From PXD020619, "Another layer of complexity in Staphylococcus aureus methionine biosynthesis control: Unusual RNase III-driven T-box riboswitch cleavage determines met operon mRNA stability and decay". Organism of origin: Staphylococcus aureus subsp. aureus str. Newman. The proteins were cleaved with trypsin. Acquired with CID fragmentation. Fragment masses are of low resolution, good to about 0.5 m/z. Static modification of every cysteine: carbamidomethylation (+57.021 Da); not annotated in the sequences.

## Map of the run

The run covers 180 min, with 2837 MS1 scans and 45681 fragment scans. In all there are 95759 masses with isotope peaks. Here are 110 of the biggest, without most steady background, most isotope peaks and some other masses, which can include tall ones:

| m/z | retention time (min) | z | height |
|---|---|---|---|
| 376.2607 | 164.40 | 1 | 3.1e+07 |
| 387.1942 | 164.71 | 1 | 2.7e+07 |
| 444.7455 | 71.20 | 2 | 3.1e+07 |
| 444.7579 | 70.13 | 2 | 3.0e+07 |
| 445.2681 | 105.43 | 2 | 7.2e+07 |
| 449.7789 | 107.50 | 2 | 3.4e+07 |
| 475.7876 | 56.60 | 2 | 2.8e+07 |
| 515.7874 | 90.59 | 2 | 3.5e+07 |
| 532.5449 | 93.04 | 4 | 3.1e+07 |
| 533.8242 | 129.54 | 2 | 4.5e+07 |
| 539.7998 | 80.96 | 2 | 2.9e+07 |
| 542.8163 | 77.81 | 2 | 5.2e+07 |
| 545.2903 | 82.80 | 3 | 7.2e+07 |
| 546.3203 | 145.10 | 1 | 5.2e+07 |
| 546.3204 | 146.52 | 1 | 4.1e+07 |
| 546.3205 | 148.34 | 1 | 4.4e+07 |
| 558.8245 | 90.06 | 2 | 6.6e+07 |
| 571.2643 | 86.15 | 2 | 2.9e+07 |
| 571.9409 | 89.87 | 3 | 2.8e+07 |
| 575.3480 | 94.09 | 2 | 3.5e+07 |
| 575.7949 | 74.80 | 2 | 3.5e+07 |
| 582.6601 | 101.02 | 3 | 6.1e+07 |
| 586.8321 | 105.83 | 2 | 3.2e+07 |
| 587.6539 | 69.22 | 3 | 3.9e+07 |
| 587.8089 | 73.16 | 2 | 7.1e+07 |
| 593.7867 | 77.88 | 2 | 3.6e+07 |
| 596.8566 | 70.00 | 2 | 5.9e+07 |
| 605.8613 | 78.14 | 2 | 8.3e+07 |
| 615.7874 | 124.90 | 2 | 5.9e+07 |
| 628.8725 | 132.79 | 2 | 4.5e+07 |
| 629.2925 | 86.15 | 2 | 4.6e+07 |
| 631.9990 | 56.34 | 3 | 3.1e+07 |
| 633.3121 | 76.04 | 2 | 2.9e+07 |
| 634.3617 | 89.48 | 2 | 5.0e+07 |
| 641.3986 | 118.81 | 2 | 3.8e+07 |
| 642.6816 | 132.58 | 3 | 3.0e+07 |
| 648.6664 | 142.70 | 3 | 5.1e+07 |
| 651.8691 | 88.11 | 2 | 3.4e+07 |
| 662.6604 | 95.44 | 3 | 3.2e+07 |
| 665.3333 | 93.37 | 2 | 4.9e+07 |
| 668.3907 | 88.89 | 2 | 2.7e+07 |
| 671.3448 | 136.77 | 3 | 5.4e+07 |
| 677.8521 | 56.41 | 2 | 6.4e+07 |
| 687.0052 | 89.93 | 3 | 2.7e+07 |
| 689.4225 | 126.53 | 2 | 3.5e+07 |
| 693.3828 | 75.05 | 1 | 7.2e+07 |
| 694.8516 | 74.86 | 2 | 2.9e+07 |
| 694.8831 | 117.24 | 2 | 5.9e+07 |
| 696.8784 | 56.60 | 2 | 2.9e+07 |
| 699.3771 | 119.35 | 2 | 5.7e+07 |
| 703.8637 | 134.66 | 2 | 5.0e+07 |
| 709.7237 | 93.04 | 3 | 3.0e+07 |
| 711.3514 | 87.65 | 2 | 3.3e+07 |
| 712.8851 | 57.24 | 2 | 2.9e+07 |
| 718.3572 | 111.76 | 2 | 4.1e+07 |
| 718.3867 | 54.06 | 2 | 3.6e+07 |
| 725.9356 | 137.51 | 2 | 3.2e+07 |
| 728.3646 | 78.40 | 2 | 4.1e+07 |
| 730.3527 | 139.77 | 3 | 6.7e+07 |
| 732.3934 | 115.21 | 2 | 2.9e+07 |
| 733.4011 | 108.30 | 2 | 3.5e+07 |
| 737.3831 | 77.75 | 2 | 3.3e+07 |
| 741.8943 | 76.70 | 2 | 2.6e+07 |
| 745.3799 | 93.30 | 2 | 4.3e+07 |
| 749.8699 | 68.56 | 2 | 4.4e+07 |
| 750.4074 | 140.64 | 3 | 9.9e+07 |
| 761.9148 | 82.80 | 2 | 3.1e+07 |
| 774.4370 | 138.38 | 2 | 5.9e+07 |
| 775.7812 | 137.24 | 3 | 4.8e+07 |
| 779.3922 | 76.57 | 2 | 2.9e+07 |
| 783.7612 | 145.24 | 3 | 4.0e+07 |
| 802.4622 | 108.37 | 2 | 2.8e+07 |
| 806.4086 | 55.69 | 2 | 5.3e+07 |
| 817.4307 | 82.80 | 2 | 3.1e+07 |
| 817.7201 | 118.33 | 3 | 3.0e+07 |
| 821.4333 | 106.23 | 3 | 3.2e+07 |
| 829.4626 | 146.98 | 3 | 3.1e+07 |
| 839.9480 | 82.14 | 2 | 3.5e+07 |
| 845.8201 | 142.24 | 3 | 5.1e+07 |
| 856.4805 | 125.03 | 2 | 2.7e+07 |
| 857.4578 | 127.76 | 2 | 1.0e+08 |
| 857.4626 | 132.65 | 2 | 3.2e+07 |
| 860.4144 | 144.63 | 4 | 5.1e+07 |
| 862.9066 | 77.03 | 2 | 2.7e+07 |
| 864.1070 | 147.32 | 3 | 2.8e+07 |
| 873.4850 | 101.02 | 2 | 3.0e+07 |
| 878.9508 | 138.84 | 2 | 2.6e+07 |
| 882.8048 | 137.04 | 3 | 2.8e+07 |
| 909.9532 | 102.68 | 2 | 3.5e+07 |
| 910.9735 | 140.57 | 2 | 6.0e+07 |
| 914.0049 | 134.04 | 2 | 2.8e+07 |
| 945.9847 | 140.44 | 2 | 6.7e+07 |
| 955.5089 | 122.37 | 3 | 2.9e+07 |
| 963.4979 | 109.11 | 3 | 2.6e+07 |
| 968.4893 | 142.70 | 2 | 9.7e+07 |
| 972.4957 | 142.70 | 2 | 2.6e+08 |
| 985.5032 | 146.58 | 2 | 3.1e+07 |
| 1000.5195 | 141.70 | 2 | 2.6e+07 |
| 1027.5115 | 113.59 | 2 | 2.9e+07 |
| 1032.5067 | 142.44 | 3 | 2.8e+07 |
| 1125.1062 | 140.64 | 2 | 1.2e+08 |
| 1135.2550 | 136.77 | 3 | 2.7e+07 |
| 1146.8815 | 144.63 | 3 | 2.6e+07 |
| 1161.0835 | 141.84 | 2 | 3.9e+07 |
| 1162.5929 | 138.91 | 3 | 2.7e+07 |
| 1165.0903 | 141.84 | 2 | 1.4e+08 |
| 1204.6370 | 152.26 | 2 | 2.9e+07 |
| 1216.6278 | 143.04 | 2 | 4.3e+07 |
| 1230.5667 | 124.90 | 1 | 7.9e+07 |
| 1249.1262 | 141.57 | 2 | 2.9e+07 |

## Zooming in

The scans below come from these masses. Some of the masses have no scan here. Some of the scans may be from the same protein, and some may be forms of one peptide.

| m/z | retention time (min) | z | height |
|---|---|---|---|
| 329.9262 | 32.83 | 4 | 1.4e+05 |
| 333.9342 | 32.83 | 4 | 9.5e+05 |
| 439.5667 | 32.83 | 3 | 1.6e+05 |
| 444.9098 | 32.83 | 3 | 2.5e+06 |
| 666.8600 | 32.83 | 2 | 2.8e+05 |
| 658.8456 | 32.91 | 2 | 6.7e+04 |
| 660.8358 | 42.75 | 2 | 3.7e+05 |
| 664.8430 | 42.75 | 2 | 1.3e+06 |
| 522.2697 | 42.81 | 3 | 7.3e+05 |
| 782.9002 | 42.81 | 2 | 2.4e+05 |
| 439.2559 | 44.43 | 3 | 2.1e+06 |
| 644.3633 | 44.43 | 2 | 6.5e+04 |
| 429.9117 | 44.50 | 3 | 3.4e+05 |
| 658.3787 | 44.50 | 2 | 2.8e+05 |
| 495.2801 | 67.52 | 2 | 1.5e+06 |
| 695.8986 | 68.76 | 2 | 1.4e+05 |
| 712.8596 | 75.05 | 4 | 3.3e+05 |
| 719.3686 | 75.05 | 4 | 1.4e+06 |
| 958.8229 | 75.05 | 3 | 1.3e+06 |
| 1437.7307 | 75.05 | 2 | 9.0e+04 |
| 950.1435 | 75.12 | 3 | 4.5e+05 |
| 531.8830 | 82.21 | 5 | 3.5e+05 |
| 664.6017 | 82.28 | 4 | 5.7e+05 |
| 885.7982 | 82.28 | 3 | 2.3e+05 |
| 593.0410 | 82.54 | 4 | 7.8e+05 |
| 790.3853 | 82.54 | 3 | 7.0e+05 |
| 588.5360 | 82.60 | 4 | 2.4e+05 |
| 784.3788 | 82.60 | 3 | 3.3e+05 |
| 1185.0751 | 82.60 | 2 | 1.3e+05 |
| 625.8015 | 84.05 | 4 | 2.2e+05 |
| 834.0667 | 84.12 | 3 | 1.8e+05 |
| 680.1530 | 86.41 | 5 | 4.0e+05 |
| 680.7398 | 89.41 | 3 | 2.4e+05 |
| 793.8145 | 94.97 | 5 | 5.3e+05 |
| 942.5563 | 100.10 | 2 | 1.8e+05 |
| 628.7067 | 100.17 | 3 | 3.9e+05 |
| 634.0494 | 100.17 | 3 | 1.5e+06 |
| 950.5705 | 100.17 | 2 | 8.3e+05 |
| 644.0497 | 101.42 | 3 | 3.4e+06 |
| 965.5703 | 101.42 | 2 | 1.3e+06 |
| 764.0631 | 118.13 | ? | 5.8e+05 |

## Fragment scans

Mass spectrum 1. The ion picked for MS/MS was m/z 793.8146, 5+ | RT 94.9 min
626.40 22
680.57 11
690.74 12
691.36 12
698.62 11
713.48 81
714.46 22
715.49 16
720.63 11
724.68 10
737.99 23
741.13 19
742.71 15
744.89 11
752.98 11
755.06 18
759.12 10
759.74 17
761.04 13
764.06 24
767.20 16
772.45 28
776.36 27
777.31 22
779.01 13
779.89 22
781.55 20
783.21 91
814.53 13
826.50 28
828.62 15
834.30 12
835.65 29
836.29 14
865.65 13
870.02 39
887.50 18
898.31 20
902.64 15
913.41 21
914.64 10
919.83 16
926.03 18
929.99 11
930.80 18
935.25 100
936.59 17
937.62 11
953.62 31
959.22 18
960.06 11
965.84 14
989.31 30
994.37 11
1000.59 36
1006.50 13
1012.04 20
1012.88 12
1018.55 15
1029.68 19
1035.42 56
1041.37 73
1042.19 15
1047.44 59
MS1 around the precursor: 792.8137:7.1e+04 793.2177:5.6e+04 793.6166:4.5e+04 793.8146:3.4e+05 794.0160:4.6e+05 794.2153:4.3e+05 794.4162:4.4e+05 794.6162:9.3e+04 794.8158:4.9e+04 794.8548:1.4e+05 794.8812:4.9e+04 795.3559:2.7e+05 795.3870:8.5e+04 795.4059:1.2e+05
Interpreted peaks: 713.48: y6 | 826.50: y7 +L | 1000.59: y9 +SS | 989.31: b27 3+ | 1047.44: b29 3+ +SS | 626.40: y5 or b5 | 714.46: y6 13C
Possible sequences:
1) EVFIHLTDK[Label:13C(6)15N(2)]SETIR[Label:13C(6)15N(4)]PELSNASDK[Label:13C(6)15N(2)]VASASSLSQDEVK[Label:13C(6)15N(2)], probability 80%
Source protein: HTH-type transcriptional regulator MgrA (mgrA, P0C1S0), if the peptide is right

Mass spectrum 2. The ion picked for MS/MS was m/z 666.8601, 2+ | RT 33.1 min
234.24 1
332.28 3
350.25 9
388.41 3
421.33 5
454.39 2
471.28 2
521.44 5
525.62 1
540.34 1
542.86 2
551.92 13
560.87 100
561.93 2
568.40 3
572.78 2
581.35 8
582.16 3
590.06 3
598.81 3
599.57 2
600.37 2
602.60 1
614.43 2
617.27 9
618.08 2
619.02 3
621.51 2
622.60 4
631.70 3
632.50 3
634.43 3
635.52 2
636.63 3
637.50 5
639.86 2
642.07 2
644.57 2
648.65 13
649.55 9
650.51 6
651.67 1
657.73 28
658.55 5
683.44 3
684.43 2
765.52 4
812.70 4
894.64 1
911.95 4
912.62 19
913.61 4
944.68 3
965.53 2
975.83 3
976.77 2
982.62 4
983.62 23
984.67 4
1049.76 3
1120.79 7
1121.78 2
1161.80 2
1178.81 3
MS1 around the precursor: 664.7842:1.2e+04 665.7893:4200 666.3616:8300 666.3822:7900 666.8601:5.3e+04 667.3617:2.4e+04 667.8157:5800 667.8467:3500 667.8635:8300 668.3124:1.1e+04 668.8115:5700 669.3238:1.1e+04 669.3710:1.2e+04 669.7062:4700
Interpreted peaks: 521.44: y4 | 765.52: y6 +DE | 912.62: y7 +F | 983.62: y8 +A | 1120.79: y9 +H | 560.87: y9 2+ | 617.27: y10 2+ +I | 350.25: b3 +VIH | 421.33: b4 +A | 568.40: b5 +F | 683.44: b6 +D | 1049.76: b9 +ETK[Label:13C(6)15N(2)] | 1178.81: b10 +E | 551.92: y9-H2O 2+ | 332.28: b3-H2O | 657.73: precursor-H2O 2+ | 984.67: y8 13C | 1121.78: y9 13C
Possible sequences:
1) VIHAFDETK[Label:13C(6)15N(2)]EK[Label:13C(6)15N(2)], probability 99%
Source protein: HTH-type transcriptional regulator MgrA (mgrA, P0C1S0)

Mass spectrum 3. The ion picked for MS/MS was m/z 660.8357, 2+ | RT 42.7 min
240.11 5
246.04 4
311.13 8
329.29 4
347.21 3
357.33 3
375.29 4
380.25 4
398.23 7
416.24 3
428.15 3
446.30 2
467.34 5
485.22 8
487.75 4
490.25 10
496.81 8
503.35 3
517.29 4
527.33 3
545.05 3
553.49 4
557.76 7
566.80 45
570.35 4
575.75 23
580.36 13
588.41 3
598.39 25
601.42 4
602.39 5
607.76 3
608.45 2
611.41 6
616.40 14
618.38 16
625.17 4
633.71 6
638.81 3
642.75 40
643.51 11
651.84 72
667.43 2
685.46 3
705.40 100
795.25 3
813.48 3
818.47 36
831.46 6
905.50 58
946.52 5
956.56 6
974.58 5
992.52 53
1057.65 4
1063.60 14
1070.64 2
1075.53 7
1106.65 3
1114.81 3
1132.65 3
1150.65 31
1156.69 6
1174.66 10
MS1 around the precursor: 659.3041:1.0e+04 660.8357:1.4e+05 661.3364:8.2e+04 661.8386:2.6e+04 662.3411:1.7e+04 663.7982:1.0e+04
Interpreted peaks: 375.29: y3 +EVK | 490.25: y4 +D | 618.38: y5 +Q | 705.40: y6 +S | 818.47: y7 +L | 905.50: y8 +S | 992.52: y9 +S | 496.81: y9 2+ | 1063.60: y10 +A | 1150.65: y11 +S | 575.75: y11 2+ | 611.41: y12 2+ +A | 329.29: b4 | 416.24: b5 +S | 503.35: b6 +S | 616.40: b7 +L | 831.46: b9 +SQ | 946.52: b10 +D | 1075.53: b11 +E | 1174.66: b12 +V | 357.33: y3-H2O | 601.42: y5-NH3 | 974.58: y9-H2O | 1132.65: y11-H2O | 566.80: y11-H2O 2+ | 240.11: b3-H2O | 311.13: b4-H2O | 398.23: b5-H2O | 485.22: b6-H2O | 598.39: b7-H2O | 685.46: b8-H2O | 813.48: b9-H2O | 1156.69: b12-H2O | 588.41: a7 | 651.84: precursor-H2O 2+
Possible sequences:
1) VASASSLSQDEVK, probability 99%
Source protein: HTH-type transcriptional regulator MgrA (mgrA, P0C1S0)

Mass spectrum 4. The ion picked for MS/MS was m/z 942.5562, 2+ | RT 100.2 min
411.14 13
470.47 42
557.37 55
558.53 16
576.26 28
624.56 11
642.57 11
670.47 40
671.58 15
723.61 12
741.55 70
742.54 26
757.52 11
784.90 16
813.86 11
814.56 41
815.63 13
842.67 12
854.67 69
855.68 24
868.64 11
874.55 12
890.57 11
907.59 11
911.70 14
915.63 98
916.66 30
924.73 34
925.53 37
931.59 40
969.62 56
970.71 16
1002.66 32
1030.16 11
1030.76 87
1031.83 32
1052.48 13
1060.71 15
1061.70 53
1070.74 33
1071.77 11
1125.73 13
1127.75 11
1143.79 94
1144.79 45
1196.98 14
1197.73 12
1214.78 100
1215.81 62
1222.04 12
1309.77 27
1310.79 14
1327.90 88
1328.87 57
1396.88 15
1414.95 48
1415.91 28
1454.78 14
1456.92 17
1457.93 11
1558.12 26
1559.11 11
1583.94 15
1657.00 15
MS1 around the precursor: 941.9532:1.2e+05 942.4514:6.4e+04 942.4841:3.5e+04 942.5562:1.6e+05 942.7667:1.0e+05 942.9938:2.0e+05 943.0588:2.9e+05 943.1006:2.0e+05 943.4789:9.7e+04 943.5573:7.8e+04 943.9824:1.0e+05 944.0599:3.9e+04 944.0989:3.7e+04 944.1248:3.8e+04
Interpreted peaks: 470.47: y4 | 757.52: y7 +TVS | 814.56: y8 +G | 915.63: y9 +T | 1030.76: y10 +D | 1143.79: y11 +L | 1214.78: y12 +A | 1327.90: y13 +L | 1456.92: y14 +E | 1558.12: y15 +T | 1657.00: y16 +V | 670.47: b6 | 741.55: b7 +A | 854.67: b8 +L | 969.62: b9 +D | 1070.74: b10 +T | 1127.75: b11 +G | 1414.95: b14 +TVS | 1125.73: y11-H2O | 723.61: b7-H2O | 1309.77: b13-H2O | 1396.88: b14-H2O | 642.57: a6 | 557.37: b5 or y5 | 671.58: b6 13C | 742.54: b7 13C | 815.63: y8 13C | 855.68: b8 13C | 916.66: y9 13C | 970.71: b9 13C | 1031.83: y10 13C | 1071.77: b10 13C | 1144.79: y11 13C | 1215.81: y12 13C | 1328.87: y13 13C | 1415.91: b14 13C | 1457.93: y14 13C | 1559.11: y15 13C
Possible sequences:
1) KVVTELALDTGTVSPLLK, probability 99%
Source protein: HTH-type transcriptional regulator MgrA (mgrA, P0C1S0)

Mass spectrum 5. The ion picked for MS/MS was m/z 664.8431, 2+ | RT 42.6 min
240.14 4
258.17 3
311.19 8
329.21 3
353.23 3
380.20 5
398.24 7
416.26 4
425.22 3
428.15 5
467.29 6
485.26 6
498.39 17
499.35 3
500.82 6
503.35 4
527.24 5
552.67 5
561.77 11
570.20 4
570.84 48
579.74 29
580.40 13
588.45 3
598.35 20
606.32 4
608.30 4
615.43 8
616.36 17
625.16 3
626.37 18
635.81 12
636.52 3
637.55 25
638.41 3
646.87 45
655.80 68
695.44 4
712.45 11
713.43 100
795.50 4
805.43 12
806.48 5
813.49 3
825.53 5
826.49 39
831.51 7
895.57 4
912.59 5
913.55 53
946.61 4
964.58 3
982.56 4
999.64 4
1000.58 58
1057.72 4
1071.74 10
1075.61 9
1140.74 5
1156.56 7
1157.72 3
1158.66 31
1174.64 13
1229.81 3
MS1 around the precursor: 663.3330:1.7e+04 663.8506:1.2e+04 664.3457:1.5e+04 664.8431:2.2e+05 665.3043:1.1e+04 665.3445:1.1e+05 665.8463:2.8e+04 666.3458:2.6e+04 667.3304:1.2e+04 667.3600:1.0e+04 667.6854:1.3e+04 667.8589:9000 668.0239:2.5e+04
Compared with scan 3, this peptide measures about 8.01 Da heavier. Recurring here: that scan's b4, b5, b6, b7, b9, b10, b11 and b12. Moved by the same mass: that scan's y4 to 498.39, y5 to 626.37, y6 to 713.43, y7 to 826.49, y8 to 913.55.
Interpreted peaks: 498.39: y4 | 626.37: y5 +Q | 713.43: y6 +S | 826.49: y7 +L | 913.55: y8 +S | 1000.58: y9 +S | 500.82: y9 2+ | 1071.74: y10 +A | 1158.66: y11 +S | 579.74: y11 2+ | 1229.81: y12 +A | 615.43: y12 2+ | 258.17: b3 +VAS | 329.21: b4 +A | 416.26: b5 +S | 503.35: b6 +S | 616.36: b7 +L | 831.51: b9 +SQ | 946.61: b10 +D | 1075.61: b11 +E | 1174.64: b12 +V | 608.30: y5-H2O | 695.44: y6-H2O | 895.57: y8-H2O | 982.56: y9-H2O | 570.84: y11-H2O 2+ | 240.14: b3-H2O | 311.19: b4-H2O | 398.24: b5-H2O | 485.26: b6-H2O | 598.35: b7-H2O | 813.49: b9-H2O | 1156.56: b12-H2O | 588.45: a7 | 655.80: precursor-H2O 2+ | 499.35: y4 13C
Possible sequences:
1) VASASSLSQDEVK[Label:13C(6)15N(2)], probability 99%
Source protein: HTH-type transcriptional regulator MgrA (mgrA, P0C1S0)

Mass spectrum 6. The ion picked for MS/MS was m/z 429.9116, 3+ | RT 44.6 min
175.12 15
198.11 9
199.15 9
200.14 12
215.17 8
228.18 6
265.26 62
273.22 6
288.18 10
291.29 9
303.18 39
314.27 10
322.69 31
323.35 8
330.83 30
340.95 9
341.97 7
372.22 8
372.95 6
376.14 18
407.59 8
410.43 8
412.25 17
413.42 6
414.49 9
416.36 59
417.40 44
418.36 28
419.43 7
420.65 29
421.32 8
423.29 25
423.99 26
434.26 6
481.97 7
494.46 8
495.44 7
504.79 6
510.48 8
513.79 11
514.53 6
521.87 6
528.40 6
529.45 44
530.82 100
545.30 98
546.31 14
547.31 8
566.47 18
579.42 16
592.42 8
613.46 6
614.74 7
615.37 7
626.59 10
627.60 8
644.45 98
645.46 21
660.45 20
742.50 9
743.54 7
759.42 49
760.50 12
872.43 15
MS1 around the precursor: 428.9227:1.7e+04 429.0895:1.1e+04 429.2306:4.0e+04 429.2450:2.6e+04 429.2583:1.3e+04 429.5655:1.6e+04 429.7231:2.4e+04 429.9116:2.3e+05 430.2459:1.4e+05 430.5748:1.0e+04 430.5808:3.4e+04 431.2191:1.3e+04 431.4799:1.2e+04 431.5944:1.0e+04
Interpreted peaks: 175.12: y1 +R | 303.18: y2 +K | 416.36: y3 +I | 529.45: y4 +L | 265.26: y4 2+ | 644.45: y5 +D | 566.47: y9 2+ | 288.18: b2 +RM | 545.30: b4 +EQ | 273.22: b4 2+ | 759.42: b6 +VD | 872.43: b7 +L | 322.69: b5 2+ or y5 2+ | 423.99: precursor-H2O 3+ | 546.31: b4 13C | 645.46: y5 13C | 760.50: b6 13C
Possible sequences:
1) RMEQVDLIKR, probability 99%
Source protein: HTH-type transcriptional regulator MgrA (mgrA, P0C1S0)

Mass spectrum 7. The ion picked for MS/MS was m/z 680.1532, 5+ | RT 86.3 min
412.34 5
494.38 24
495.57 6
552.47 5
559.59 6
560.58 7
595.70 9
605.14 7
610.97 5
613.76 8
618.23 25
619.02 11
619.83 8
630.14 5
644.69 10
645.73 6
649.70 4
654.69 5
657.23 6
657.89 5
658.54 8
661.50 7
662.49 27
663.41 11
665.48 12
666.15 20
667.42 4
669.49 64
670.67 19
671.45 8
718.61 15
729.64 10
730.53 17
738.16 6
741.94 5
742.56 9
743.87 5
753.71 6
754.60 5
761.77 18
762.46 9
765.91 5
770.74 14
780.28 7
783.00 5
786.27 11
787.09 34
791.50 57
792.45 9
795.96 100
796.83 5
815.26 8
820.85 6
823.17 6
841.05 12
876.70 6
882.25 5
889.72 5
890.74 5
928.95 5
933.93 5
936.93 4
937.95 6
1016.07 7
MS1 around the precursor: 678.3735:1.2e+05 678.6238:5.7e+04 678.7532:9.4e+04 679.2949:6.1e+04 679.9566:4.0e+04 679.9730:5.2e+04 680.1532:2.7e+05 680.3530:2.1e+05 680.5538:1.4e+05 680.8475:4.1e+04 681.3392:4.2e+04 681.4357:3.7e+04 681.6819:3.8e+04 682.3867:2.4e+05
Interpreted peaks: 718.61: y12 2+ | 841.05: y15 2+ +SAS | 730.53: y20 3+ | 937.95: b18 2+
Possible sequences:
1) SETIR[Label:13C(6)15N(4)]PELSNASDK[Label:13C(6)15N(2)]VASASSLSQDEVK[Label:13C(6)15N(2)]ELNR[Label:13C(6)15N(4)], probability 60%
Source protein: HTH-type transcriptional regulator MgrA (mgrA, P0C1S0), if the peptide is right

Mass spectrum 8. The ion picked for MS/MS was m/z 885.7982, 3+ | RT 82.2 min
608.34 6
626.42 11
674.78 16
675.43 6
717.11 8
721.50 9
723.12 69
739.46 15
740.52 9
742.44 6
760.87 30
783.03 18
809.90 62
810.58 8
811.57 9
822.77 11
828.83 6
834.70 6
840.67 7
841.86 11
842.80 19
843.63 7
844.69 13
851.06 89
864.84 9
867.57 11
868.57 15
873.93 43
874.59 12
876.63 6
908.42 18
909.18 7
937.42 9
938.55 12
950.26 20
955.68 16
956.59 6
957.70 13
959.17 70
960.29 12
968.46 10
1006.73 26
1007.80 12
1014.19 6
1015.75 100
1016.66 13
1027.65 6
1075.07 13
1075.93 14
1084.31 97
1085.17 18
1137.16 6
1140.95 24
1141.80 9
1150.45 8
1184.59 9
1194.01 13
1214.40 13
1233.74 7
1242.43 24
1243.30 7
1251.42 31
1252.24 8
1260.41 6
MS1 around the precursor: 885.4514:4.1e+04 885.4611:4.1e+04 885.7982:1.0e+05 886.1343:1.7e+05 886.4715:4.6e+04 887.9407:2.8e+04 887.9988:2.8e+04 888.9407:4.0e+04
Interpreted peaks: 742.44: y7 | 968.46: y9 +PE | 674.78: y12 2+ +TIR[Label:13C(6)15N(4)] | 783.03: y14 2+ +SE | 851.06: y15 2+ +K[Label:13C(6)15N(2)] | 908.42: y16 2+ +D | 959.17: y17 2+ +T | 1015.75: y18 2+ +L | 1084.31: y19 2+ +H | 723.12: y19 3+ | 1214.40: y21 2+ +FI | 809.90: y21 3+ | 626.42: b5 | 955.68: b8 +LTD | 844.69: b14 2+ | 957.70: b16 2+ +PE | 1014.19: b17 2+ +L | 1150.45: b20 2+ +SNA | 1194.01: b21 2+ +S | 1251.42: b22 2+ +D | 608.34: b5-H2O | 721.50: b6-H2O | 937.42: b8-H2O | 739.46: b6 or y13 2+ | 1140.95: y20 2+ or b20-H2O 2+ | 956.59: b8 13C
Possible sequences:
1) EVFIHLTDK[Label:13C(6)15N(2)]SETIR[Label:13C(6)15N(4)]PELSNASDK[Label:13C(6)15N(2)], probability 99%
Source protein: HTH-type transcriptional regulator MgrA (mgrA, P0C1S0)

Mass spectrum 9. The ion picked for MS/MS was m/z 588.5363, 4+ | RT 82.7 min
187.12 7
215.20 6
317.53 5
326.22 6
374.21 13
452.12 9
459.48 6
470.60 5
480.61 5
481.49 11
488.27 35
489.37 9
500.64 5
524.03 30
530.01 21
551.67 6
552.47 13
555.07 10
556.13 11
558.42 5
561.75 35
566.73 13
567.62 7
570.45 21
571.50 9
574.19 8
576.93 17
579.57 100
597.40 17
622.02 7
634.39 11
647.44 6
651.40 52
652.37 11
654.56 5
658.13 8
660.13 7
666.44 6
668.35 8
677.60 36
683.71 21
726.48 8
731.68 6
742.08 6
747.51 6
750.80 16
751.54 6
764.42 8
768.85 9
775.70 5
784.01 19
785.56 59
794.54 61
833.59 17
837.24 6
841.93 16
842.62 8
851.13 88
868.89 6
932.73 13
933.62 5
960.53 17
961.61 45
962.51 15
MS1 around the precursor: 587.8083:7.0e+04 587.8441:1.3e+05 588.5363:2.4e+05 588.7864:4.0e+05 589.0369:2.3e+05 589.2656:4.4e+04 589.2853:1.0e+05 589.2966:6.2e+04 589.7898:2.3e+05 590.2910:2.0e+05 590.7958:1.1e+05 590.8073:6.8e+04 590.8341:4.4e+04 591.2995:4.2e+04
Interpreted peaks: 374.21: y3 +AQR | 488.27: y4 +N | 651.40: y5 +Y | 326.22: y5 2+ | 764.42: y6 +L | 579.57: y9 2+ +CFS | 597.40: b10 2+ | 677.60: b11 2+ +C | 452.12: b11 3+ | 750.80: b12 2+ +F | 794.54: b13 2+ +S | 530.01: b13 3+ | 851.13: b14 2+ +L | 932.73: b15 2+ +Y | 683.71: b17 3+ +NA | 634.39: y5-NH3 | 785.56: b13-H2O 2+ | 841.93: b14-H2O 2+ | 668.35: b11-H2O 2+ or y16-H2O 3+ | 489.37: y4 13C | 652.37: y5 13C
Possible sequences:
1) SDQHNLKEQLCFSLYNAQR, probability 99%
Source protein: HTH-type transcriptional regulator MgrA (mgrA, P0C1S0)

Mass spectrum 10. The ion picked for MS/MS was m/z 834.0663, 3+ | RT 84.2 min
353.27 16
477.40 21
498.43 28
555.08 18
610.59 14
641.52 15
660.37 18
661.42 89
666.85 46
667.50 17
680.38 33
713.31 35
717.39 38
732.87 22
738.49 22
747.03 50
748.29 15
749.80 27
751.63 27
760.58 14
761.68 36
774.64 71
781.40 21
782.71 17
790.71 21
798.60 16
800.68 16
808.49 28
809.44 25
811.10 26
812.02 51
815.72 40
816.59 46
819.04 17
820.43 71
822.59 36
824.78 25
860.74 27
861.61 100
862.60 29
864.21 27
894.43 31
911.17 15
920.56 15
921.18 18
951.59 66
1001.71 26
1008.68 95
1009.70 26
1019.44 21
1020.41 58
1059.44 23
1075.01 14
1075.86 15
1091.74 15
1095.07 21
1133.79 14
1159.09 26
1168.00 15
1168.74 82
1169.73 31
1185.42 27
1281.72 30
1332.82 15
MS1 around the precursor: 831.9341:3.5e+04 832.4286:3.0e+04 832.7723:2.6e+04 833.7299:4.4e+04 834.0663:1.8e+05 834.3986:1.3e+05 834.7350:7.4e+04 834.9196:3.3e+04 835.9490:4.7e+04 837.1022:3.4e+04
Interpreted peaks: 498.43: y4 | 661.42: y5 +Y | 774.64: y6 +L | 861.61: y7 +S | 1008.68: y8 +F | 1168.74: y9 +C | 1281.72: y10 +L | 641.52: y10 2+ | 894.43: y14 2+ | 951.59: y15 2+ +N | 1020.41: y16 2+ +H | 761.68: y18 3+ +DQ | 1185.42: y19 2+ +S | 790.71: y19 3+ | 713.31: b6 | 1091.74: b9 +LK[Label:13C(6)15N(2)]E | 610.59: b10 2+ +Q | 1332.82: b11 +L | 666.85: b11 2+ | 747.03: b12 2+ +C | 820.43: b13 2+ +F | 864.21: b14 2+ +S | 920.56: b15 2+ +L | 1059.44: b17 2+ +YN | 808.49: b7-H2O | 862.60: y7 13C | 1009.70: y8 13C | 1169.73: y9 13C
Possible sequences:
1) MSDQHNLK[Label:13C(6)15N(2)]EQLCFSLYNAQR[Label:13C(6)15N(4)], probability 99%
Source protein: HTH-type transcriptional regulator MgrA (mgrA, P0C1S0)

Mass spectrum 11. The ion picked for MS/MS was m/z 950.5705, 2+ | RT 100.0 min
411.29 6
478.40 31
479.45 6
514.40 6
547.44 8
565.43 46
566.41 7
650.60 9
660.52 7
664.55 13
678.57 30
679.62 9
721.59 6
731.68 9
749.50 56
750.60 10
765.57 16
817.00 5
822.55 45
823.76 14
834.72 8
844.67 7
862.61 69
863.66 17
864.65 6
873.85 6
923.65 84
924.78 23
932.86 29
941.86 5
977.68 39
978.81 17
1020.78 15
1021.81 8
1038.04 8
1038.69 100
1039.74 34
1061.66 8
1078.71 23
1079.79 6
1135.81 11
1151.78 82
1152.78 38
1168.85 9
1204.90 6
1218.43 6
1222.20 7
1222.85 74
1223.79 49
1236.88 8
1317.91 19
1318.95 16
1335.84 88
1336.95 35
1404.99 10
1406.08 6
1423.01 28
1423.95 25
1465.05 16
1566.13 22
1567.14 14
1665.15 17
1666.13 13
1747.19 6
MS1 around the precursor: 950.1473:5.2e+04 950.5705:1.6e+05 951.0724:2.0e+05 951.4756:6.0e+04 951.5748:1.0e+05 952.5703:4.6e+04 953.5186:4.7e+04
Interpreted peaks: 478.40: y4 | 664.55: y6 +VS | 765.57: y7 +T | 822.55: y8 +G | 923.65: y9 +T | 1038.69: y10 +D | 1151.78: y11 +L | 1222.85: y12 +A | 1335.84: y13 +L | 1465.05: y14 +E | 1566.13: y15 +T | 1665.15: y16 +V | 678.57: b6 | 749.50: b7 +A | 862.61: b8 +L | 977.68: b9 +D | 1078.71: b10 +T | 1135.81: b11 +G | 1236.88: b12 +T | 1423.01: b14 +VS | 817.00: b16 2+ +PL | 1204.90: y12-H2O | 1747.19: y17-NH3 | 660.52: b6-H2O | 731.68: b7-H2O | 844.67: b8-H2O | 1061.66: b10-NH3 | 1404.99: b14-H2O | 650.60: a6 | 721.59: a7 | 834.72: a8 | 565.43: y5 or b5 | 1317.91: y13-H2O or b13-H2O | 941.86: precursor-H2O 2+ | 479.45: y4 13C | 679.62: b6 13C | 750.60: b7 13C | 863.66: b8 13C | 924.78: y9 13C | 978.81: b9 13C | 1039.74: y10 13C | 1079.79: b10 13C | 1152.78: y11 13C | 1223.79: y12 13C | 1336.95: y13 13C | 1406.08: b14-H2O 13C | 1423.95: b14 13C | 1567.14: y15 13C | 1666.13: y16 13C
Possible sequences:
1) K[Label:13C(6)15N(2)]VVTELALDTGTVSPLLK[Label:13C(6)15N(2)], probability 99%
Source protein: HTH-type transcriptional regulator MgrA (mgrA, P0C1S0)

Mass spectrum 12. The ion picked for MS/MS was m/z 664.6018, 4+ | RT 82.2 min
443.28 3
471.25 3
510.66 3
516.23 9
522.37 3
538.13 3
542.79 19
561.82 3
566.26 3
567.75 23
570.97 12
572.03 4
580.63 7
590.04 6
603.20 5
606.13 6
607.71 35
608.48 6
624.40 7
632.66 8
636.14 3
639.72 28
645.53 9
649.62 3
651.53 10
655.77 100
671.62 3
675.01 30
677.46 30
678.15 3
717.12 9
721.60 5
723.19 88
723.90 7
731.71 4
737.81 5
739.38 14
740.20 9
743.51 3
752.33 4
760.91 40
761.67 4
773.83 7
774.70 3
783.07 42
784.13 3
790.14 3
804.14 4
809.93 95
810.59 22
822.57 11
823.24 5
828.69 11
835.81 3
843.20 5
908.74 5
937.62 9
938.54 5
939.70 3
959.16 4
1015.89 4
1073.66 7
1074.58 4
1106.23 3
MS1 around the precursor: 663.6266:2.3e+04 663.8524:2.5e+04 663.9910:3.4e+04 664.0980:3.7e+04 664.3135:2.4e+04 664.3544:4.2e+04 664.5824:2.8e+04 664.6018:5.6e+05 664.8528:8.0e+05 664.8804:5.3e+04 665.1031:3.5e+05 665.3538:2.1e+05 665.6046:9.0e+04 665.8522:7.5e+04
Same neutral mass as scan 8, in a different charge state and at about the same time. The peaks in common include scan 8's y12 2+, y14 2+, y17 2+, y19 3+ and y21 3+.
Interpreted peaks: 624.40: y11 2+ | 675.01: y12 2+ +T | 783.07: y14 2+ +SE | 959.16: y17 2+ +TDK[Label:13C(6)15N(2)] | 639.72: y17 3+ | 677.46: y18 3+ +L | 723.19: y19 3+ +H | 760.91: y20 3+ +I | 809.93: y21 3+ +F | 471.25: b4-H2O | 822.57: b7-H2O | 937.62: b8-H2O | 645.53: b11-H2O 2+ | 567.75: y10 2+ or y15 3+ | 739.38: b6 or y13 2+ | 938.54: b8-H2O 13C
Possible sequences:
1) EVFIHLTDK[Label:13C(6)15N(2)]SETIR[Label:13C(6)15N(4)]PELSNASDK[Label:13C(6)15N(2)], probability 99%
Source protein: HTH-type transcriptional regulator MgrA (mgrA, P0C1S0)

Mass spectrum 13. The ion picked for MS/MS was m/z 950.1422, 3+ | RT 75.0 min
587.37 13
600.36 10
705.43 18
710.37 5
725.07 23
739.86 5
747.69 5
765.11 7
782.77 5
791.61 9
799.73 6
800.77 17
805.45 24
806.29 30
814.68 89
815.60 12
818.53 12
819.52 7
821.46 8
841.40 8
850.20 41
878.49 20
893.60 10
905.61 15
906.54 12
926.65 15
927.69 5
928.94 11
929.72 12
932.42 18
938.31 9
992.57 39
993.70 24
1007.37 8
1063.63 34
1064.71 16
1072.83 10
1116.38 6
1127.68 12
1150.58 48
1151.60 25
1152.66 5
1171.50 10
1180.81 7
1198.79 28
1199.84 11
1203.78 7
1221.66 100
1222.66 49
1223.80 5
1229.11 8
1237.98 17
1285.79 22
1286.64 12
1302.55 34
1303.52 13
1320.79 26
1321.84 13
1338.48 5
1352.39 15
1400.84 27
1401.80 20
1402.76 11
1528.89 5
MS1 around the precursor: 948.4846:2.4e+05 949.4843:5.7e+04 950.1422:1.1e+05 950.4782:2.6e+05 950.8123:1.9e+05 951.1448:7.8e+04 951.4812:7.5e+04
Against scan 3, the neutral mass is about 1527.75 Da heavier. Shared peaks include scan 3's y6, y7, y8, y9, y10 and y11.
Interpreted peaks: 705.43: y6 | 818.53: y7 +L | 905.61: y8 +S | 992.57: y9 +S | 1063.63: y10 +A | 1150.58: y11 +S | 1221.66: y12 +A | 1320.79: y13 +V | 725.07: y14 2+ +K | 782.77: y15 2+ +D | 878.49: y25 3+ | 587.37: b5 | 926.65: b8 +PEL | 1127.68: b10 +SN | 1198.79: b11 +A | 1285.79: b12 +S | 1400.84: b13 +D | 1528.89: b14 +K | 765.11: b14 2+ | 814.68: b15 2+ +V | 850.20: b16 2+ +A | 893.60: b17 2+ +S | 928.94: b18 2+ +A | 1072.83: b21 2+ +SSL | 1116.38: b22 2+ +S | 1237.98: b24 2+ +QD | 1302.55: b25 2+ +E | 1203.78: y12-H2O | 819.52: y7 13C | 927.69: b8 13C | 993.70: y9 13C | 1064.71: y10 13C | 1151.60: y11 13C | 1199.84: b11 13C | 1222.66: y12 13C | 1286.64: b12 13C | 1321.84: y13 13C | 1401.80: b13 13C
Possible sequences:
1) SETIRPELSNASDKVASASSLSQDEVK, probability 99%
Source protein: HTH-type transcriptional regulator MgrA (mgrA, P0C1S0)

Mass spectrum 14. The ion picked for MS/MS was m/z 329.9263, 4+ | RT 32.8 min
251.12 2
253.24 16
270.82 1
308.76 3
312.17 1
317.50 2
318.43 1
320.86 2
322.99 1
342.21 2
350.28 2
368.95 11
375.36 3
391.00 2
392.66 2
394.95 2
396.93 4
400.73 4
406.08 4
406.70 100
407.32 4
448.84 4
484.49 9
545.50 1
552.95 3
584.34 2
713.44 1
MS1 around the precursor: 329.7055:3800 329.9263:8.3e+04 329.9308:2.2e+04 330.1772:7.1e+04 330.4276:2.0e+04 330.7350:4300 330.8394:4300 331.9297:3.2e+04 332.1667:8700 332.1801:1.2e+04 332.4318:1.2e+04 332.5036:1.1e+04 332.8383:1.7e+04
Interpreted peaks: 253.24: y4 2+ | 375.36: y6 2+ +DE | 484.49: y8 2+ +AF | 552.95: y9 2+ +H | 368.95: y9 3+ | 308.76: y5-H2O 2+ | 406.70: b7 2+ or y10 3+
Possible sequences:
1) VIHAFDETKEK, probability 99%
Source protein: HTH-type transcriptional regulator MgrA (mgrA, P0C1S0)

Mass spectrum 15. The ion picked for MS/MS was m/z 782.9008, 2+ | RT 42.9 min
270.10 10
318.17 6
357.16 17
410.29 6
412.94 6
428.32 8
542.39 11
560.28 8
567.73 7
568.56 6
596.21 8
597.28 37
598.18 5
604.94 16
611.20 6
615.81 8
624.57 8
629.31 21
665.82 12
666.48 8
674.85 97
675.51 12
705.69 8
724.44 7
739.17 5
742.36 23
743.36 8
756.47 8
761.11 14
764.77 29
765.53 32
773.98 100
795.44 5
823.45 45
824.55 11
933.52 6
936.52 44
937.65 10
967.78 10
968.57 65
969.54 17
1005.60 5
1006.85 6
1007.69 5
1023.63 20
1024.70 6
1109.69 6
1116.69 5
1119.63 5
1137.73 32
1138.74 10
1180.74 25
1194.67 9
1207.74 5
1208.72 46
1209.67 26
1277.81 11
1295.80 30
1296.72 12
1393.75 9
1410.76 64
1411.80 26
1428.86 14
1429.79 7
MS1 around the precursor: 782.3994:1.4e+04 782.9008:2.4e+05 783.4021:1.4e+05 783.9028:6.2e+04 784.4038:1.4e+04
Compared with scan 8, the neutral mass is about 1090.59 Da lighter. Recurring here: that scan's y7, y9 and y12 2+. Moved by the same mass, divided by the ion's charge: that scan's b20 2+ to 604.94 (b11 2+ here).
Interpreted peaks: 270.10: y2 +DK[Label:13C(6)15N(2)] | 357.16: y3 +S | 428.32: y4 +A | 542.39: y5 +N | 629.31: y6 +S | 742.36: y7 +L | 968.57: y9 +PE | 624.57: y11 2+ +IR[Label:13C(6)15N(4)] | 674.85: y12 2+ +T | 318.17: b3 +SET | 597.28: b5 +IR[Label:13C(6)15N(4)] | 823.45: b7 +PE | 936.52: b8 +L | 1023.63: b9 +S | 1137.73: b10 +N | 1208.72: b11 +A | 604.94: b11 2+ | 1295.80: b12 +S | 1410.76: b13 +D | 410.29: y4-H2O | 724.44: y7-H2O | 1116.69: y10-H2O | 1005.60: b9-H2O | 1119.63: b10-H2O | 1393.75: b13-NH3 | 666.48: a6 | 795.44: a7 | 1109.69: a10 | 773.98: precursor-H2O 2+ | 598.18: b5 13C | 743.36: y7 13C | 824.55: b7 13C | 937.65: b8 13C | 969.54: y9 13C | 1024.70: b9 13C | 1138.74: b10 13C | 1209.67: b11 13C | 1296.72: b12 13C | 1411.80: b13 13C
Possible sequences:
1) SETIR[Label:13C(6)15N(4)]PELSNASDK[Label:13C(6)15N(2)], probability 99%
Source protein: HTH-type transcriptional regulator MgrA (mgrA, P0C1S0)

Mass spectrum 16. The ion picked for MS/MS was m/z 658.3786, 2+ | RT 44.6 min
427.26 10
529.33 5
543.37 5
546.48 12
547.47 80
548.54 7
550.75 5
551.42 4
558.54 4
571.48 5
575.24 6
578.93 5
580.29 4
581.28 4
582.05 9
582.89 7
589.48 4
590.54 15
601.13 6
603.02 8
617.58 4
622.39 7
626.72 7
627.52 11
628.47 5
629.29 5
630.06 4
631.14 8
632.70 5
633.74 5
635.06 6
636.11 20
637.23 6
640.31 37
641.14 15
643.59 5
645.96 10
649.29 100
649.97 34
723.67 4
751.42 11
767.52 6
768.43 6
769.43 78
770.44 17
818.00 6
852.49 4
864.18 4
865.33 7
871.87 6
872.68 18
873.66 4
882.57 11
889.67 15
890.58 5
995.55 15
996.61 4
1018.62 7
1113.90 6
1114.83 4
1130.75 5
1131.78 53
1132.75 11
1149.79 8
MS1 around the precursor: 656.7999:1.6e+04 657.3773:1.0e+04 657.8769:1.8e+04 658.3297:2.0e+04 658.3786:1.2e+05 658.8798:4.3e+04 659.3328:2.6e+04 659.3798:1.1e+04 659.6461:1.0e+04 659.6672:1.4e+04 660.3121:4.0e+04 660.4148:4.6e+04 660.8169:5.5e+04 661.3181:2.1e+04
Interpreted peaks: 547.47: y4 | 889.67: y7 +QVD | 1018.62: y8 +E | 1149.79: y9 +M | 427.26: b3 +R[Label:13C(6)15N(4)]ME | 769.43: b6 +QVD | 882.57: b7 +L | 995.55: b8 +I | 1131.78: b9 +K[Label:13C(6)15N(2)] | 872.68: y7-NH3 | 751.42: b6-H2O | 649.29: precursor-H2O 2+ | 548.54: y4 13C | 770.44: b6 13C | 873.66: y7-NH3 13C | 890.58: y7 13C | 996.61: b8 13C | 1132.75: b9 13C
Possible sequences:
1) R[Label:13C(6)15N(4)]MEQVDLIK[Label:13C(6)15N(2)]R[Label:13C(6)15N(4)], probability 99%
Source protein: HTH-type transcriptional regulator MgrA (mgrA, P0C1S0)

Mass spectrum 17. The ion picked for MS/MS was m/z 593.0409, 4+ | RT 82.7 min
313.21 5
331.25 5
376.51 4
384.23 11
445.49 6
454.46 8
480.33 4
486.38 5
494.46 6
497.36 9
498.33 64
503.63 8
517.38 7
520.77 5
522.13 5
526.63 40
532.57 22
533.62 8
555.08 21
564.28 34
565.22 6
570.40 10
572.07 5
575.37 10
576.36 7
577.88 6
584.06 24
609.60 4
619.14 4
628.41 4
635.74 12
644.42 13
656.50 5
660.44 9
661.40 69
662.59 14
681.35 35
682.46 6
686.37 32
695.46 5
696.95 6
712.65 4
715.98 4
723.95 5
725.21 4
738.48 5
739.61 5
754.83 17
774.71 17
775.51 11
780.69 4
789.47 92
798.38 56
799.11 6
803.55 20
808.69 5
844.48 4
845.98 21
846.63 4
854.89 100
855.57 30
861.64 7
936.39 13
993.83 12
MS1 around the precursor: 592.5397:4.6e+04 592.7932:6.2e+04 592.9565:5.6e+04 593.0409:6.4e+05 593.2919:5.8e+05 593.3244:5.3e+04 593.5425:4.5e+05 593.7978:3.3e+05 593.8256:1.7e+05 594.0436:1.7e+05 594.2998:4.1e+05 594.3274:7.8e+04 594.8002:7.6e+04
Against scan 10, the neutral mass is about 131.04 Da lighter. Shared peaks include that scan's y4, y5, y6 and y7. Moved by the same mass, divided by the ion's charge: that scan's b12 2+ to 681.35 (b11 2+ here), b13 2+ to 754.83 (b12 2+ here), b14 2+ to 798.38 (b13 2+ here), b15 2+ to 854.89 (b14 2+ here), b17 2+ to 993.83 (b16 2+ here).
Interpreted peaks: 384.23: y3 +AQR[Label:13C(6)15N(4)] | 498.33: y4 +N | 661.40: y5 +Y | 774.71: y6 +L | 861.64: y7 +S | 695.46: b6 | 681.35: b11 2+ | 754.83: b12 2+ +F | 798.38: b13 2+ +S | 854.89: b14 2+ +L | 570.40: b14 3+ | 936.39: b15 2+ +Y | 993.83: b16 2+ +N | 686.37: b17 3+ +A | 480.33: y4-H2O | 644.42: y5-NH3 | 844.48: y7-NH3 | 564.28: b5-H2O | 789.47: b13-H2O 2+ | 845.98: b14-H2O 2+ | 803.55: a7 | 662.59: y5 13C
Possible sequences:
1) SDQHNLK[Label:13C(6)15N(2)]EQLCFSLYNAQR[Label:13C(6)15N(4)], probability 99%
Source protein: HTH-type transcriptional regulator MgrA (mgrA, P0C1S0)

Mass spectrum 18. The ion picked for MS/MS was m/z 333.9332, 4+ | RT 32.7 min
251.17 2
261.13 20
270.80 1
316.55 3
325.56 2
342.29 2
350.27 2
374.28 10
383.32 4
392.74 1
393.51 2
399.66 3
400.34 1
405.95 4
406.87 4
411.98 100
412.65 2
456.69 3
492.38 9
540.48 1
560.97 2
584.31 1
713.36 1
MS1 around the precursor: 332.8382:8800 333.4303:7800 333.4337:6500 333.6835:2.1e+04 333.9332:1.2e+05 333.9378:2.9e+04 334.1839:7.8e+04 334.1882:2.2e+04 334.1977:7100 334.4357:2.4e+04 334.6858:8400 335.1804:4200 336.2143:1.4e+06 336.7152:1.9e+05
Against scan 14, the neutral mass is about 16.03 Da heavier. Moved by the same mass, divided by the ion's charge: scan 14's y4 2+ to 261.13, y6 2+ to 383.32, y8 2+ to 492.38, y9 2+ to 560.97.
Interpreted peaks: 261.13: y4 2+ | 325.56: y5 2+ +E | 383.32: y6 2+ +D | 456.69: y7 2+ +F | 492.38: y8 2+ +A | 560.97: y9 2+ +H | 411.98: y10 3+ +I | 342.29: b6 2+ | 374.28: y6-H2O 2+ or y9 3+
Possible sequences:
1) VIHAFDETK[Label:13C(6)15N(2)]EK[Label:13C(6)15N(2)], probability 99%
Source protein: HTH-type transcriptional regulator MgrA (mgrA, P0C1S0)

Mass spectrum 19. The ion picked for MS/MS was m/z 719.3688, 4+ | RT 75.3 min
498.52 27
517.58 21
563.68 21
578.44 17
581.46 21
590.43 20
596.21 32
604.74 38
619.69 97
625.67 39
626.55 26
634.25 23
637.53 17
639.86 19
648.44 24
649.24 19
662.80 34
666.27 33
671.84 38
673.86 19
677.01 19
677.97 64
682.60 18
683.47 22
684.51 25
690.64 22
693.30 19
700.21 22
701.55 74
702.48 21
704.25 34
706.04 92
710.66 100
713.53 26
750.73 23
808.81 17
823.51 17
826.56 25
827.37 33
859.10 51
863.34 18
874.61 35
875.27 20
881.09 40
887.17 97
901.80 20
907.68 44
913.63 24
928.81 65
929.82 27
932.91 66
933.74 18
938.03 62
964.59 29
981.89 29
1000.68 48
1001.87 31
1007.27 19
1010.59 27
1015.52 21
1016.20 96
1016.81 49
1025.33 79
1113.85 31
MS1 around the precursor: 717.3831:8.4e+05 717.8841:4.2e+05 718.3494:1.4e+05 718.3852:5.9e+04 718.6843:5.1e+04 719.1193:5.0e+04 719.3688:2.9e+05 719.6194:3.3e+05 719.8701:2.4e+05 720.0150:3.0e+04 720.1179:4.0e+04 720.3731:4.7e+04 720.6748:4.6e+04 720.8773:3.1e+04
Against scan 5, this peptide measures about 1545.77 Da heavier. Shared peaks include that scan's y6, y7, y8 and y9.
Interpreted peaks: 713.53: y6 | 826.56: y7 +L | 913.63: y8 +S | 1000.68: y9 +S | 648.44: b12 2+ | 706.04: b13 2+ +D | 859.10: b16 2+ +K[Label:13C(6)15N(2)]VA | 938.03: b18 2+ +SA | 981.89: b19 2+ +S | 1025.33: b20 2+ +S | 874.61: b25 3+ | 907.68: b26 3+ +V | 823.51: b7 or b15 2+ | 1001.87: y9 13C
Possible sequences:
1) SETIR[Label:13C(6)15N(4)]PELSNASDK[Label:13C(6)15N(2)]VASASSLSQDEVK[Label:13C(6)15N(2)], probability 99%
Source protein: HTH-type transcriptional regulator MgrA (mgrA, P0C1S0)

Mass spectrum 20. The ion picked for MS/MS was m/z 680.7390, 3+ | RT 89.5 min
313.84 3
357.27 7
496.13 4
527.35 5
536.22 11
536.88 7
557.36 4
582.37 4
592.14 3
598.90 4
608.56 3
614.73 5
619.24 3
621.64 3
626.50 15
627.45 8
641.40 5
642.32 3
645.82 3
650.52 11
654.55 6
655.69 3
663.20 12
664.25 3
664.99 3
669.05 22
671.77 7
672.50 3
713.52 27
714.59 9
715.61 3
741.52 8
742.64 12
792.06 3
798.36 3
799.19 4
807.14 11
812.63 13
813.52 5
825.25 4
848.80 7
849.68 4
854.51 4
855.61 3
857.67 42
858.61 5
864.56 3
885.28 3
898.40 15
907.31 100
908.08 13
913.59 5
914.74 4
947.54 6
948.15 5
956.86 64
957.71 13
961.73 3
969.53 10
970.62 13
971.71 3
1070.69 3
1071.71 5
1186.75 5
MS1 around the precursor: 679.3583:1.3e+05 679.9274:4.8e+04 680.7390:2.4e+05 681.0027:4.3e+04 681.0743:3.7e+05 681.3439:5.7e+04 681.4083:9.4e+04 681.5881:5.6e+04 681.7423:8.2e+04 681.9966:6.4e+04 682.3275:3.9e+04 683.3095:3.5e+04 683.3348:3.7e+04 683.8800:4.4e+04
Relative to scan 4, this peptide measures about 156.10 Da heavier. The peaks in common include that scan's b7, b8, b9 and b10. Shifted by that mass: that scan's y4 to 626.50 (y5 here), y7 to 913.59 (y8 here), y8 to 970.62 (y9 here), y9 to 1071.71 (y10 here), y10 to 1186.75 (y11 here).
Interpreted peaks: 626.50: y5 | 713.52: y6 +S | 812.63: y7 +V | 913.59: y8 +T | 970.62: y9 +G | 1071.71: y10 +T | 1186.75: y11 +D | 650.52: y12 2+ +L | 742.64: y14 2+ +LA | 807.14: y15 2+ +E | 857.67: y16 2+ +T | 907.31: y17 2+ +V | 956.86: y18 2+ +V | 557.36: b5 | 741.52: b7 +LA | 854.51: b8 +L | 969.53: b9 +D | 1070.69: b10 +T | 536.22: b10 2+ or y10 2+ | 627.45: y5 13C | 714.59: y6 13C | 813.52: y7 13C | 971.71: y9 13C
Possible sequences:
1) KVVTELALDTGTVSPLLKR, probability 99%
Source protein: HTH-type transcriptional regulator MgrA (mgrA, P0C1S0)

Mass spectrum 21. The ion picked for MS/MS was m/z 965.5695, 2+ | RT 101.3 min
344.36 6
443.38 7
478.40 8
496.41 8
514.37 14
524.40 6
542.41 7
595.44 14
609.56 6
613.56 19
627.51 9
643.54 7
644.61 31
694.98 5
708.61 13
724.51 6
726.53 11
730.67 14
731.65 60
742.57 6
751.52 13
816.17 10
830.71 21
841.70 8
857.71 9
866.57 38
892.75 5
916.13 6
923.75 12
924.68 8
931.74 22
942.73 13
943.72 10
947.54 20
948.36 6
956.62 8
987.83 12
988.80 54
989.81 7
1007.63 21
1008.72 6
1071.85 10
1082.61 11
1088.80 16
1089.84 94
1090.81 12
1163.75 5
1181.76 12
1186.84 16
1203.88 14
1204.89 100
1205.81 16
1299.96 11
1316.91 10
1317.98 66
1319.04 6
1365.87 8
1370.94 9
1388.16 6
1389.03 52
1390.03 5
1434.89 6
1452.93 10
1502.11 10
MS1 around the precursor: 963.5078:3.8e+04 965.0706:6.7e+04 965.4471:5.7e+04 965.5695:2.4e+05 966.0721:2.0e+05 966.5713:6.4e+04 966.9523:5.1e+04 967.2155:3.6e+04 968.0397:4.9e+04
Interpreted peaks: 644.61: y5 | 731.65: y6 +S | 830.71: y7 +V | 931.74: y8 +T | 988.80: y9 +G | 1089.84: y10 +T | 1204.89: y11 +D | 1317.98: y12 +L | 1389.03: y13 +A | 694.98: y13 2+ | 1502.11: y14 +L | 751.52: y14 2+ | 816.17: y15 2+ +E | 866.57: y16 2+ +T | 916.13: y17 2+ +V | 542.41: b5 | 613.56: b6 +A | 726.53: b7 +L | 841.70: b8 +D | 942.73: b9 +T | 627.51: y5-NH3 | 1071.85: y10-H2O | 1186.84: y11-H2O | 1299.96: y12-H2O | 1370.94: y13-H2O | 742.57: y14-H2O 2+ | 857.71: y16-H2O 2+ | 524.40: b5-H2O | 595.44: b6-H2O | 708.61: b7-H2O | 1181.76: b12-H2O | 1365.87: b14-H2O | 943.72: b9 13C | 989.81: y9 13C | 1090.81: y10 13C | 1205.81: y11 13C | 1319.04: y12 13C | 1390.03: y13 13C
Possible sequences:
1) VVTELALDTGTVSPLLK[Label:13C(6)15N(2)]R[Label:13C(6)15N(4)], probability 99%
Source protein: HTH-type transcriptional regulator MgrA (mgrA, P0C1S0)

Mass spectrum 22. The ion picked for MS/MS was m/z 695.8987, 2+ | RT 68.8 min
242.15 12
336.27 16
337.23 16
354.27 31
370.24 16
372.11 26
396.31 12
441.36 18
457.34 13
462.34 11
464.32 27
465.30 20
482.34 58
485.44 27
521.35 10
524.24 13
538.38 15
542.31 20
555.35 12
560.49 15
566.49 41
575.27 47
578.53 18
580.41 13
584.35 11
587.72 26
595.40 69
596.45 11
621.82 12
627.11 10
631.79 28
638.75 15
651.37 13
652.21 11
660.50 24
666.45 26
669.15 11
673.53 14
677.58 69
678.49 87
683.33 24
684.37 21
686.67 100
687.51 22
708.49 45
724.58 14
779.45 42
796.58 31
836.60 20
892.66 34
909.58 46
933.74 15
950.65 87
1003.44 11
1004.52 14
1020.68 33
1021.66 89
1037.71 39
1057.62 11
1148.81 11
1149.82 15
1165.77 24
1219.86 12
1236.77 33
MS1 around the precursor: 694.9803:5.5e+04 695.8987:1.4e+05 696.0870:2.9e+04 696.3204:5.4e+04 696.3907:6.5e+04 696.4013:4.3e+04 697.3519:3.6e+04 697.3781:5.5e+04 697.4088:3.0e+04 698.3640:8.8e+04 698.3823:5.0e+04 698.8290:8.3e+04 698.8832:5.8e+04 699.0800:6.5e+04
Interpreted peaks: 354.27: y3 +QAK[Label:13C(6)15N(2)] | 482.34: y4 +Q | 595.40: y5 +L | 708.49: y6 +L | 836.60: y7 +Q | 950.65: y8 +N | 1021.66: y9 +A | 1149.82: y10 +Q | 575.27: y10 2+ | 660.50: y12 2+ +GL | 242.15: b3 +AGL | 370.24: b4 +Q | 441.36: b5 +A | 555.35: b6 +N | 683.33: b7 +Q | 796.58: b8 +L | 909.58: b9 +L | 1037.71: b10 +Q | 1165.77: b11 +Q | 1236.77: b12 +A | 336.27: y3-H2O | 464.32: y4-H2O | 538.38: b6-NH3 | 666.45: b7-NH3 | 779.45: b8-NH3 | 686.67: precursor-H2O 2+ | 596.45: y5 13C
Possible sequences:
1) AGLQANQLLQQAK[Label:13C(6)15N(2)], probability 99%
Source protein: Aminotransferase, class V (NWMN_1610, A0A0H3KDB3)

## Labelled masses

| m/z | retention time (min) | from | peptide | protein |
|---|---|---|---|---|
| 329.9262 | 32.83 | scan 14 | VIHAFDETKEK | mgrA |
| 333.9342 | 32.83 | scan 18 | VIHAFDETK[Label:13C(6)15N(2)]EK[Label:13C(6)15N(2)] | mgrA |
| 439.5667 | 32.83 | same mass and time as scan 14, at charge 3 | VIHAFDETKEK | mgrA |
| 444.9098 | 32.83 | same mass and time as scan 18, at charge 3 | VIHAFDETK[Label:13C(6)15N(2)]EK[Label:13C(6)15N(2)] | mgrA |
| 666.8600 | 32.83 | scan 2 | VIHAFDETK[Label:13C(6)15N(2)]EK[Label:13C(6)15N(2)] | mgrA |
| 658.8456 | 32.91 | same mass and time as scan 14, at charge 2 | VIHAFDETKEK | mgrA |
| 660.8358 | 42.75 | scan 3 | VASASSLSQDEVK | mgrA |
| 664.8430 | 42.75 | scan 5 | VASASSLSQDEVK[Label:13C(6)15N(2)] | mgrA |
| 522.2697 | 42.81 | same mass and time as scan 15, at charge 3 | SETIR[Label:13C(6)15N(4)]PELSNASDK[Label:13C(6)15N(2)] | mgrA |
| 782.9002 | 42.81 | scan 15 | SETIR[Label:13C(6)15N(4)]PELSNASDK[Label:13C(6)15N(2)] | mgrA |
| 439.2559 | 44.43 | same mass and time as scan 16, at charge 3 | R[Label:13C(6)15N(4)]MEQVDLIK[Label:13C(6)15N(2)]R[Label:13C(6)15N(4)] | mgrA |
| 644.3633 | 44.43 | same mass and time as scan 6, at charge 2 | RMEQVDLIKR | mgrA |
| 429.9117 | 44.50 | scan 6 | RMEQVDLIKR | mgrA |
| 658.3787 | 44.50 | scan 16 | R[Label:13C(6)15N(4)]MEQVDLIK[Label:13C(6)15N(2)]R[Label:13C(6)15N(4)] | mgrA |
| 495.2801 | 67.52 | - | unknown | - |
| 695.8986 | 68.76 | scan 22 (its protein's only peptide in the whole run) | AGLQANQLLQQAK[Label:13C(6)15N(2)] | Aminotransferase, class V (A0A0H3KDB3) (rests on one peptide) |
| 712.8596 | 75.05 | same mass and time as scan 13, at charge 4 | SETIRPELSNASDKVASASSLSQDEVK | mgrA |
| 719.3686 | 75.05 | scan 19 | SETIR[Label:13C(6)15N(4)]PELSNASDK[Label:13C(6)15N(2)]VASASSLSQDEVK[Label:13C(6)15N(2)] | mgrA |
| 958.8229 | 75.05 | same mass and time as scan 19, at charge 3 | SETIR[Label:13C(6)15N(4)]PELSNASDK[Label:13C(6)15N(2)]VASASSLSQDEVK[Label:13C(6)15N(2)] | mgrA |
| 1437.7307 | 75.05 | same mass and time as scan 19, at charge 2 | SETIR[Label:13C(6)15N(4)]PELSNASDK[Label:13C(6)15N(2)]VASASSLSQDEVK[Label:13C(6)15N(2)] | mgrA |
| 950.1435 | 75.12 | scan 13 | SETIRPELSNASDKVASASSLSQDEVK | mgrA |
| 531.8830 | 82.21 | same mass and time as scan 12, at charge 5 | EVFIHLTDK[Label:13C(6)15N(2)]SETIR[Label:13C(6)15N(4)]PELSNASDK[Label:13C(6)15N(2)] | mgrA |
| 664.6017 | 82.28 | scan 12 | EVFIHLTDK[Label:13C(6)15N(2)]SETIR[Label:13C(6)15N(4)]PELSNASDK[Label:13C(6)15N(2)] | mgrA |
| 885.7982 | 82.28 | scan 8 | EVFIHLTDK[Label:13C(6)15N(2)]SETIR[Label:13C(6)15N(4)]PELSNASDK[Label:13C(6)15N(2)] | mgrA |
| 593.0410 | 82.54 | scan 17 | SDQHNLK[Label:13C(6)15N(2)]EQLCFSLYNAQR[Label:13C(6)15N(4)] | mgrA |
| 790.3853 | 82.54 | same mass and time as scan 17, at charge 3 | SDQHNLK[Label:13C(6)15N(2)]EQLCFSLYNAQR[Label:13C(6)15N(4)] | mgrA |
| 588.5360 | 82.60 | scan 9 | SDQHNLKEQLCFSLYNAQR | mgrA |
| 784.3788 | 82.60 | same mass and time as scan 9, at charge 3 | SDQHNLKEQLCFSLYNAQR | mgrA |
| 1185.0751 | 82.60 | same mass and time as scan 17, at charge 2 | SDQHNLK[Label:13C(6)15N(2)]EQLCFSLYNAQR[Label:13C(6)15N(4)] | mgrA |
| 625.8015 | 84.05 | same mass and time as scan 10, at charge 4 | MSDQHNLK[Label:13C(6)15N(2)]EQLCFSLYNAQR[Label:13C(6)15N(4)] | mgrA |
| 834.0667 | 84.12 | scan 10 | MSDQHNLK[Label:13C(6)15N(2)]EQLCFSLYNAQR[Label:13C(6)15N(4)] | mgrA |
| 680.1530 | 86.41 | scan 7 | SETIR[Label:13C(6)15N(4)]PELSNASDK[Label:13C(6)15N(2)]VASASSLSQDEVK[Label:13C(6)15N(2)]ELNR[Label:13C(6)15N(4)] (uncertain) | mgrA, if the peptide is right |
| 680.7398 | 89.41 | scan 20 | KVVTELALDTGTVSPLLKR | mgrA |
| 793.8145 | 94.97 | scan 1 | EVFIHLTDK[Label:13C(6)15N(2)]SETIR[Label:13C(6)15N(4)]PELSNASDK[Label:13C(6)15N(2)]VASASSLSQDEVK[Label:13C(6)15N(2)] (uncertain) | mgrA, if the peptide is right |
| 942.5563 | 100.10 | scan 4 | KVVTELALDTGTVSPLLK | mgrA |
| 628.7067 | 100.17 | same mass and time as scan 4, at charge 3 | KVVTELALDTGTVSPLLK | mgrA |
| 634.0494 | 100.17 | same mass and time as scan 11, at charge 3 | K[Label:13C(6)15N(2)]VVTELALDTGTVSPLLK[Label:13C(6)15N(2)] | mgrA |
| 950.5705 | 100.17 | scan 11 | K[Label:13C(6)15N(2)]VVTELALDTGTVSPLLK[Label:13C(6)15N(2)] | mgrA |
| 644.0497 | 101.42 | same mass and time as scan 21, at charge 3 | VVTELALDTGTVSPLLK[Label:13C(6)15N(2)]R[Label:13C(6)15N(4)] | mgrA |
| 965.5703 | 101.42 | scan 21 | VVTELALDTGTVSPLLK[Label:13C(6)15N(2)]R[Label:13C(6)15N(4)] | mgrA |
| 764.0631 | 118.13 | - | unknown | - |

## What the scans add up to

- Scans 2, 3, 4, 5, 6, 8, 9, 10, 11, 12, 13, 14, 15, 16, 17, 18, 19, 20 and 21: 11 peptides of HTH-type transcriptional regulator MgrA (mgrA, P0C1S0). These scans cover residues 1-20, 57-84, 93-128 and 137-147 of its 147 residues. Scans 1 and 7 may belong here too.